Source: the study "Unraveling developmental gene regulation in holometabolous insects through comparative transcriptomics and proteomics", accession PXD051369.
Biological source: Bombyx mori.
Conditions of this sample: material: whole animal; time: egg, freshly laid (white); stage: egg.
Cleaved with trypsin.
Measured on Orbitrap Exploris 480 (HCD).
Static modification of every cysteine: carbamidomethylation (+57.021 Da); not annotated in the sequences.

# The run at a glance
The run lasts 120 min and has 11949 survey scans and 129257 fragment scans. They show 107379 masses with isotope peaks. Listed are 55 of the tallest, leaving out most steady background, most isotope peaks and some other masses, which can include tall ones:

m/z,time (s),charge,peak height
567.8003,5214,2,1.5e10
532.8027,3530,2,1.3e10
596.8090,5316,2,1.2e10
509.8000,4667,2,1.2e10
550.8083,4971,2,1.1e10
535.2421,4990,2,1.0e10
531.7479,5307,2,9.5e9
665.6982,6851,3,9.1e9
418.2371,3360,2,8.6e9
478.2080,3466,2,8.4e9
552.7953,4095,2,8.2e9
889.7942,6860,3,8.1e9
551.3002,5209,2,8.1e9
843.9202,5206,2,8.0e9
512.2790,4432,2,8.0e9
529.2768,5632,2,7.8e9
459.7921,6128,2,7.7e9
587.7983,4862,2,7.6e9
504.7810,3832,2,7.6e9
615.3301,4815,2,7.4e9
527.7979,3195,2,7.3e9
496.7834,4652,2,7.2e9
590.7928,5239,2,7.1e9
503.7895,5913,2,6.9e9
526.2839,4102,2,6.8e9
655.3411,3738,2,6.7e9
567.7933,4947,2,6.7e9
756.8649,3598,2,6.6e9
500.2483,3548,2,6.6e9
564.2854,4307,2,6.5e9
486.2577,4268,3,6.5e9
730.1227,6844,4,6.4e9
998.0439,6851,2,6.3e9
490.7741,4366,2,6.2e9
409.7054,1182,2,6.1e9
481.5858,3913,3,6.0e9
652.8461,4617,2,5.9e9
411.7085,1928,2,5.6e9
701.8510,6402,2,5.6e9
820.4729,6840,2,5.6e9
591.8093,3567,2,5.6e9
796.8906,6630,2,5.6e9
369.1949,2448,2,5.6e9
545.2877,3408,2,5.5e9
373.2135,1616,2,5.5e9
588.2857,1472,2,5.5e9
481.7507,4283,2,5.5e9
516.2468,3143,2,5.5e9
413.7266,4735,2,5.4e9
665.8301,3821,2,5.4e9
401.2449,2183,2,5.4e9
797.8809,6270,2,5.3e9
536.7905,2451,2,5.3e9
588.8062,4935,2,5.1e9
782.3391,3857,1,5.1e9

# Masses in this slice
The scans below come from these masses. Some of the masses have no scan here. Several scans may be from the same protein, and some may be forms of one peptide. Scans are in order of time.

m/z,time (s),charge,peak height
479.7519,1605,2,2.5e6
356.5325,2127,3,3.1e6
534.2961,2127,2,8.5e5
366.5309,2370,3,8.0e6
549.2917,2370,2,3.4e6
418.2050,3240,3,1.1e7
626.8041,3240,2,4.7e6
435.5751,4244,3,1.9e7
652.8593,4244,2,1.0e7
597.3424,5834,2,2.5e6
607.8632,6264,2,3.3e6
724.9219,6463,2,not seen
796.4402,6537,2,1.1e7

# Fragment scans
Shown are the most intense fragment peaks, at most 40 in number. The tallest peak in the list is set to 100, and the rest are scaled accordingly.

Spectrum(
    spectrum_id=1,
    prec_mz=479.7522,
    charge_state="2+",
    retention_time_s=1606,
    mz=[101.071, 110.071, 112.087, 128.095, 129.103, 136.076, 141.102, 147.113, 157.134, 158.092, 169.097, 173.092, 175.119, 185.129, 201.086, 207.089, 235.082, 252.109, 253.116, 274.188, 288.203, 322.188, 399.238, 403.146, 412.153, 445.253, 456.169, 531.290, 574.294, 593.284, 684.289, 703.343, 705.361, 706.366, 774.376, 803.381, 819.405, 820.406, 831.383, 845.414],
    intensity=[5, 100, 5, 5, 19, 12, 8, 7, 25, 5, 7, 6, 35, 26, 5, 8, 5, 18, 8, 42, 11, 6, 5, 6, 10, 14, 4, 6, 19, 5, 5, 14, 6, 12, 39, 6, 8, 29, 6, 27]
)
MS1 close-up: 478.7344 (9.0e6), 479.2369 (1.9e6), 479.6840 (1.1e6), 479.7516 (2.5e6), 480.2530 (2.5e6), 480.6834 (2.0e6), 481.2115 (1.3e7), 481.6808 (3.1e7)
Call: IAAEEAAQR
Estimated confidence: confident
Next best: none
From: Uncharacterized protein (A0A8R2AGT6)
Matched peaks: Q immonium at 101.071; R-NH3 immonium at 112.087; a2 at 157.134; y1-NH3 at 158.092; y1 at 175.119; b2 at 185.129; y4 at 445.253; y5 at 574.294; y6 at 703.343; y7 at 774.376; y8 at 845.414

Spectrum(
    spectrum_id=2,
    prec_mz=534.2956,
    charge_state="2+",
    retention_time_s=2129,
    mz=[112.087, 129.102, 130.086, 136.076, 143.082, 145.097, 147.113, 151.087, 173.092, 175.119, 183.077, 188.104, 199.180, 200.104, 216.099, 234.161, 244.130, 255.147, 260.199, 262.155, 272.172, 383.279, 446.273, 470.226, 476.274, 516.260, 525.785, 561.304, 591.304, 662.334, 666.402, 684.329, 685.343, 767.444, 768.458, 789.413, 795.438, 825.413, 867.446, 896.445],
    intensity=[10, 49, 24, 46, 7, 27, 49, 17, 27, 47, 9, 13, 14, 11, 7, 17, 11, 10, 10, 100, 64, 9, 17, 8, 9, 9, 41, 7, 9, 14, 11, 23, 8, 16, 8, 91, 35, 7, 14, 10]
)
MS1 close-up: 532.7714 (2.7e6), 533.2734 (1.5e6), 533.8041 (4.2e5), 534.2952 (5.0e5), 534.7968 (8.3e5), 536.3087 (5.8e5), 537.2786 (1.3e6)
Call: NTDQHIVIK
Estimated confidence: fairly confident
Next best: none
From: MD-2-related lipid-recognition protein 1 (732993, Q1HPS1)
Matched peaks: y1-H2O at 129.102; y1-NH3 at 130.086; y1 at 147.113; a2 at 188.104; b2 at 216.099; y2 at 260.199; prec-NH3^2+ at 525.785

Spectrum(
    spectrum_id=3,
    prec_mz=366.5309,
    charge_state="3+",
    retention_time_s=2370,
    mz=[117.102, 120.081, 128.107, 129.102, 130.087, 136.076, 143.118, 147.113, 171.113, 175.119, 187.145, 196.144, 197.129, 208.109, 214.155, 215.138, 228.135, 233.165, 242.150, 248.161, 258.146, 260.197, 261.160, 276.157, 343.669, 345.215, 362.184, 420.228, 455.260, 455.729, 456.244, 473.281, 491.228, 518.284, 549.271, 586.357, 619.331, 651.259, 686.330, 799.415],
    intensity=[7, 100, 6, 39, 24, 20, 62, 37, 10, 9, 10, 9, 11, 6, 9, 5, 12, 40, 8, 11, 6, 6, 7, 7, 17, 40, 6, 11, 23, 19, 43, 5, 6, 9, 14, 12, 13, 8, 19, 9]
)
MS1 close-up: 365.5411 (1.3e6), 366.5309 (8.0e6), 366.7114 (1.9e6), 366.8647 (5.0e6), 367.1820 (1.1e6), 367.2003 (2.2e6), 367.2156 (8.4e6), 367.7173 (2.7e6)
Call: AVQLHECIK
Estimated confidence: confident
Next best: none
From: MD-2-related lipid-recognition protein 1 (732993, Q1HPS1)
Matched peaks: y1-H2O at 129.102; y1-NH3 at 130.087; a2 at 143.118; y1 at 147.113; b2 at 171.113; y2 at 260.197; y5^2+ at 343.669; y3 at 420.228; y7-NH3^2+ at 455.729; y4 at 549.271; y5 at 686.330; y6 at 799.415

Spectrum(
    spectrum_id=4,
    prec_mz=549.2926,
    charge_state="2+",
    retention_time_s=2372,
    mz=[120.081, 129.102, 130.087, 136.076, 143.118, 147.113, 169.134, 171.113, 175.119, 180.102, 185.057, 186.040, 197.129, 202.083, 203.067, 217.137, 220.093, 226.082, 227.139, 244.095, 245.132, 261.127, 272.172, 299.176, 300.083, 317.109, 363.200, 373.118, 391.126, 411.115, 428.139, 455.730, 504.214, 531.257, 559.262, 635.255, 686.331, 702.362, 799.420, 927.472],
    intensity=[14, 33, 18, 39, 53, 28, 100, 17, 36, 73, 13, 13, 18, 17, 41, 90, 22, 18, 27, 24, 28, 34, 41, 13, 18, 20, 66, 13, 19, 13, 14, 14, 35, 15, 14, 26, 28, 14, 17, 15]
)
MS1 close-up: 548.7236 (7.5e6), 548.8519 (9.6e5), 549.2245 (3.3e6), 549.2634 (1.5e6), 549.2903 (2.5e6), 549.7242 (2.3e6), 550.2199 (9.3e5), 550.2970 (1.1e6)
Same neutral mass as scan 3, in a different charge state and at about the same time. The peaks in common include scan 3's b2, y1, y5 and y6.
Call: AVQLHECIK
Estimated confidence: confident
Next best: none
From: MD-2-related lipid-recognition protein 1 (732993, Q1HPS1)
Matched peaks: y1-H2O at 129.102; y1-NH3 at 130.087; a2 at 143.118; y1 at 147.113; b2 at 171.113; b3 at 299.176; y7-NH3^2+ at 455.730; y4-H2O at 531.257; y5 at 686.331; y6 at 799.420; y7 at 927.472

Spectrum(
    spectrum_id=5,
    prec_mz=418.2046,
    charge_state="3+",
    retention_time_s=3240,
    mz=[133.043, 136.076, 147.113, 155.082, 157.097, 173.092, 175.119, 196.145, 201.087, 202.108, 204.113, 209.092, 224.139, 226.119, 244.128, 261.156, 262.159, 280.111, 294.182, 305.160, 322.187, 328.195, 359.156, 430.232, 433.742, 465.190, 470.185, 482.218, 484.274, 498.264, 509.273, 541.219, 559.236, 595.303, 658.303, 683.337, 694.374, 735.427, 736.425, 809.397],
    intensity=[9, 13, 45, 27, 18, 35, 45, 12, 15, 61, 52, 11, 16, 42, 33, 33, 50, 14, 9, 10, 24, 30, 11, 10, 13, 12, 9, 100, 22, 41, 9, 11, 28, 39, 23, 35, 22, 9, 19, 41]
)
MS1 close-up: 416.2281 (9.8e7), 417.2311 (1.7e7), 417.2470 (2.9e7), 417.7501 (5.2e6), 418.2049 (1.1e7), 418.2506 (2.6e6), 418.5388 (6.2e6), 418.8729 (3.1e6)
Call: AEDKDVICFR
Estimated confidence: confident
Next best: none
From: MD-2-related lipid-recognition protein 1 (732993, Q1HPS1)
Matched peaks: C(cam) immonium at 133.043; a2 at 173.092; y1 at 175.119; b2 at 201.087; y2-NH3 at 305.160; y2 at 322.187; int. DKD at 359.156; y3-NH3 at 465.190; y3 at 482.218; b5 at 559.236; y4 at 595.303; b6 at 658.303; y5 at 694.374; y6 at 809.397

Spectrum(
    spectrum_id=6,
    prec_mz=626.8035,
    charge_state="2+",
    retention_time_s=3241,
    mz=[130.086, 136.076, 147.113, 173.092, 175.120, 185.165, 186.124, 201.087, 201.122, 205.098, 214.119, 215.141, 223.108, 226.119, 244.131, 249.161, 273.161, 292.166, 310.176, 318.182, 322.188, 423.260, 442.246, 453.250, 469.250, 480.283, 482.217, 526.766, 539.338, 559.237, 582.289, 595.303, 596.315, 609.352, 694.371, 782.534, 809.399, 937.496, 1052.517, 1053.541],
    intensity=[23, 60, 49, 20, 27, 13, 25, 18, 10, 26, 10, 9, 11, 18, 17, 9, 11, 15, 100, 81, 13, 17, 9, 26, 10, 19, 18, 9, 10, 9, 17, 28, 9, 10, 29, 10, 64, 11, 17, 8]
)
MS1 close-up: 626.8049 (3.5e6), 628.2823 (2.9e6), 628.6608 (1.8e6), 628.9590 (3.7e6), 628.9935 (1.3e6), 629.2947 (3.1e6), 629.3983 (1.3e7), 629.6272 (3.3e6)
Same neutral mass as scan 5, at another charge and at about the same time. The peaks in common include scan 5's b2, b5, y1, y2, y3, y4, y5 and y6.
Call: AEDKDVICFR
Estimated confidence: confident
Next best: none
From: MD-2-related lipid-recognition protein 1 (732993, Q1HPS1)
Matched peaks: a2 at 173.092; y1 at 175.120; b2 at 201.087; y2 at 322.188; y7^2+ at 469.250; y3 at 482.217; y8^2+ at 526.766; b5 at 559.237; y4 at 595.303; y5 at 694.371; y6 at 809.399; y7 at 937.496; y8 at 1052.517

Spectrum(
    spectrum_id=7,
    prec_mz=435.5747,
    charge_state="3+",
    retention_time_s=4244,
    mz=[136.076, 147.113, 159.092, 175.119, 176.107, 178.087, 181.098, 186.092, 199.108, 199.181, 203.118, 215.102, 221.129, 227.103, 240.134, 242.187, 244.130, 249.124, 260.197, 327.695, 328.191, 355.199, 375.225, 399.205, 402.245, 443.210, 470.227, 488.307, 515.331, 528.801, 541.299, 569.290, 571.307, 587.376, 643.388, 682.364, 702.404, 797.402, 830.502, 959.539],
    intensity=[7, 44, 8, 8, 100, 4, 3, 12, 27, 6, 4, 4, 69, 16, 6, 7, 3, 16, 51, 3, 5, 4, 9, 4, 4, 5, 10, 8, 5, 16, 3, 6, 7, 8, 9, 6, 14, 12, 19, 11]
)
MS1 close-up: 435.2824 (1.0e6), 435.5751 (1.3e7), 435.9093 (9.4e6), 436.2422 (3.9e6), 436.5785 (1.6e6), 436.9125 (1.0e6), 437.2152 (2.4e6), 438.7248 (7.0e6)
Call: FTPEKDVLDLK
Estimated confidence: confident
Next best: none
From: MD-2-related lipid-recognition protein 1 (732993, Q1HPS1)
Matched peaks: y1 at 147.113; int. TP-H2O at 181.098; int. TP at 199.108; int. DV at 215.102; a2 at 221.129; int. PE at 227.103; y2-H2O at 242.187; int. KD at 244.130; b2 at 249.124; y2 at 260.197; int. PEK at 355.199; y3 at 375.225; int. PEKD at 470.227; y4 at 488.307; y9^2+ at 528.801; int. PEKDV at 569.290; y5 at 587.376; y6 at 702.404; y7 at 830.502; y8 at 959.539

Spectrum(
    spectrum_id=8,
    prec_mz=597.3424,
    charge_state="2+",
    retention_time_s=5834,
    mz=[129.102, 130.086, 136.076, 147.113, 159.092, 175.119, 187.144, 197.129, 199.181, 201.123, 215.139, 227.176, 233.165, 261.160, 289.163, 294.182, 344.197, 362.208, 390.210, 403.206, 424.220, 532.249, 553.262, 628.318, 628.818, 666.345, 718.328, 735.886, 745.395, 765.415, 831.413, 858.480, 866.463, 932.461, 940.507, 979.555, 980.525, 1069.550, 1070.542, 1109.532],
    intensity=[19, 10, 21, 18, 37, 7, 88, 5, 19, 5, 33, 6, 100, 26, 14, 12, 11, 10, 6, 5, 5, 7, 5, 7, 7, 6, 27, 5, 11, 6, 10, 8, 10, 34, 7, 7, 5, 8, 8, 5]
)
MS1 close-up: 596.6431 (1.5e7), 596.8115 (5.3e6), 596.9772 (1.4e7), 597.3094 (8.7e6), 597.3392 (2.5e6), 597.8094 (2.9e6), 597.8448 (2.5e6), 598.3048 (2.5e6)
Call: TLLTVIENYK
Estimated confidence: confident
Next best: none
From: Translation initiation factor eIF2B subunit alpha (733081, Q0ZB82)
Matched peaks: y1-H2O at 129.102; y1-NH3 at 130.086; Y immonium at 136.076; y1 at 147.113; a2 at 187.144; b2-H2O at 197.129; b2 at 215.139; y3 at 424.220; y4 at 553.262; y5 at 666.345; y6 at 765.415; y7 at 866.463; y8 at 979.555
Likely co-fragmented peptide: FITLWENNR [z=2] - y1 at 175.119; b2 at 261.160; y2 at 289.163; b3 at 362.208; y3 at 403.206; y4 at 532.249; y5 at 718.328; y6 at 831.413; y7 at 932.461

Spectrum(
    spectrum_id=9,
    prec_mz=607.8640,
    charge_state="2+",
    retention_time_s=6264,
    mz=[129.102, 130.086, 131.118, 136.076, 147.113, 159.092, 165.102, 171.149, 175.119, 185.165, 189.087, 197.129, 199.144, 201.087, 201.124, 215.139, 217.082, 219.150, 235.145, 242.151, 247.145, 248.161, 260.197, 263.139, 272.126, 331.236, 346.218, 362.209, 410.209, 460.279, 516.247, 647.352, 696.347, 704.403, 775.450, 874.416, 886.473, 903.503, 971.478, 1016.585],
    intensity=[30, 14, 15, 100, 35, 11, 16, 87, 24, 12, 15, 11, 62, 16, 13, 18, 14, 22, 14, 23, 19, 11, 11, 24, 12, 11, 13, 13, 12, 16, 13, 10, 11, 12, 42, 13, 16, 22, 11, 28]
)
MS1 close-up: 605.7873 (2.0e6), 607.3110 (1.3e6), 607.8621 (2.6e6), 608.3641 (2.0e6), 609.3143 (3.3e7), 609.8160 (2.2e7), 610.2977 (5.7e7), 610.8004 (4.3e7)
Call: VVLQAMIEAIK
Estimated confidence: confident
Next best: none
From: Translation initiation factor eIF2B subunit alpha (733081, Q0ZB82)
Matched peaks: y1-H2O at 129.102; y1-NH3 at 130.086; y1 at 147.113; a2 at 171.149; b2 at 199.144; int. EA at 201.087; int. LQ at 242.151; y2 at 260.197; y3 at 331.236; y4 at 460.279; y6 at 704.403; y7 at 775.450; y8-NH3 at 886.473; y8 at 903.503; y9 at 1016.585

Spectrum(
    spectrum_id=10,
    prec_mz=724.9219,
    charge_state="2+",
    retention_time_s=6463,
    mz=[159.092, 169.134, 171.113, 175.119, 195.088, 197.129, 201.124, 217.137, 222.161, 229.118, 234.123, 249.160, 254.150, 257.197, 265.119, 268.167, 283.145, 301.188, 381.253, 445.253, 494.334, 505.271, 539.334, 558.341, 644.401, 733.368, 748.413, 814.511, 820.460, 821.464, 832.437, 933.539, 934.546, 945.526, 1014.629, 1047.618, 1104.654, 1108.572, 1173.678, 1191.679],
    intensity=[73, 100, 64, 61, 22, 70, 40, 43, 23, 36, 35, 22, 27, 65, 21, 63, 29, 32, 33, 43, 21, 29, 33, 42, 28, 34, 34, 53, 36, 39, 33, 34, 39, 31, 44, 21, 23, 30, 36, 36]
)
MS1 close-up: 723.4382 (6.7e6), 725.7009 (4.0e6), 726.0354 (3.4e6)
Call: IGTYSLGIAALELK
Estimated confidence: fairly confident
Next best: none
From: Translation initiation factor eIF2B subunit alpha (733081, Q0ZB82)
Matched peaks: b2 at 171.113; b3-H2O at 254.150; y6 at 644.401; y8 at 814.511; y10 at 1014.629

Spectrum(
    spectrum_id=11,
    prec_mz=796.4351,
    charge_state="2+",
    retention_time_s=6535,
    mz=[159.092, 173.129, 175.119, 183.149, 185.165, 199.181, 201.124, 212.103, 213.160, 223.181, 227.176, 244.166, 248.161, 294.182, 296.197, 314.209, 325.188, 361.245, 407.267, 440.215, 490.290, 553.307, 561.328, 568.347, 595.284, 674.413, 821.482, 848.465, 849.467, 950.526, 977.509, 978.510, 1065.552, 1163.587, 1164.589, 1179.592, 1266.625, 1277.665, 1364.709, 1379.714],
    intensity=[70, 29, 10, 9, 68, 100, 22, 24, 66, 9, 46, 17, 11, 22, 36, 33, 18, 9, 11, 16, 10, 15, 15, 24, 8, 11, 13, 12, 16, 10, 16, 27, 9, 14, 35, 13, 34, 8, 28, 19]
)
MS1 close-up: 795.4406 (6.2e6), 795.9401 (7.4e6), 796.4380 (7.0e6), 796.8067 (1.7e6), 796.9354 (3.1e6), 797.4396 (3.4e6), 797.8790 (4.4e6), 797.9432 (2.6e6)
Call: VLLSNDEFLAELTK
Estimated confidence: confident
Next best: none
From: Signal recognition particle 14 kDa protein (778480, Q0N2R9)
Matched peaks: a2 at 185.165; b2 at 213.160; y2 at 248.161; y3 at 361.245; y4 at 490.290; y5 at 561.328; y6 at 674.413; y7 at 821.482; y8 at 950.526; y9 at 1065.552; y10 at 1179.592; y11 at 1266.625; y12 at 1379.714
Likely co-fragmented peptide: LISLWENNNVIFK [z=2] - b2 at 227.176; y2 at 294.182; b3 at 314.209; y3 at 407.267; y7 at 848.465; y8 at 977.509; y9 at 1163.587

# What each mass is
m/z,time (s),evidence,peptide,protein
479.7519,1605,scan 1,IAAEEAAQR,Uncharacterized protein (A0A8R2AGT6)
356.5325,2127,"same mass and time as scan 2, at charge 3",NTDQHIVIK,MD-2-related lipid-recognition protein 1 (Q1HPS1)
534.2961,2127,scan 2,NTDQHIVIK,MD-2-related lipid-recognition protein 1 (Q1HPS1)
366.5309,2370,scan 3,AVQLHECIK,MD-2-related lipid-recognition protein 1 (Q1HPS1)
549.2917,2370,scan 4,AVQLHECIK,MD-2-related lipid-recognition protein 1 (Q1HPS1)
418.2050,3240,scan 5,AEDKDVICFR,MD-2-related lipid-recognition protein 1 (Q1HPS1)
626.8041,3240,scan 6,AEDKDVICFR,MD-2-related lipid-recognition protein 1 (Q1HPS1)
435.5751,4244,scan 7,FTPEKDVLDLK,MD-2-related lipid-recognition protein 1 (Q1HPS1)
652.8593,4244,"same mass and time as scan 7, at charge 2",FTPEKDVLDLK,MD-2-related lipid-recognition protein 1 (Q1HPS1)
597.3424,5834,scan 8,TLLTVIENYK,Translation initiation factor eIF2B subunit alpha (Q0ZB82)
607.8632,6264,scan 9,VVLQAMIEAIK,Translation initiation factor eIF2B subunit alpha (Q0ZB82)
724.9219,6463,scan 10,IGTYSLGIAALELK,Translation initiation factor eIF2B subunit alpha (Q0ZB82)
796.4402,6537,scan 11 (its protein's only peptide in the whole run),VLLSNDEFLAELTK,Signal recognition particle 14 kDa protein (Q0N2R9) (rests on one peptide)

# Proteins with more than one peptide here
- Scans 2, 3, 4, 5, 6 and 7: 4 peptides of MD-2-related lipid-recognition protein 1 (732993, Q1HPS1). These scans cover residues 35-43, 51-70 and 139-148 of its 154 residues.
- Scans 8, 9 and 10: 3 peptides of Translation initiation factor eIF2B subunit alpha (733081, Q0ZB82). These scans cover residues 29-38, 134-144 and 211-224 of its 303 residues.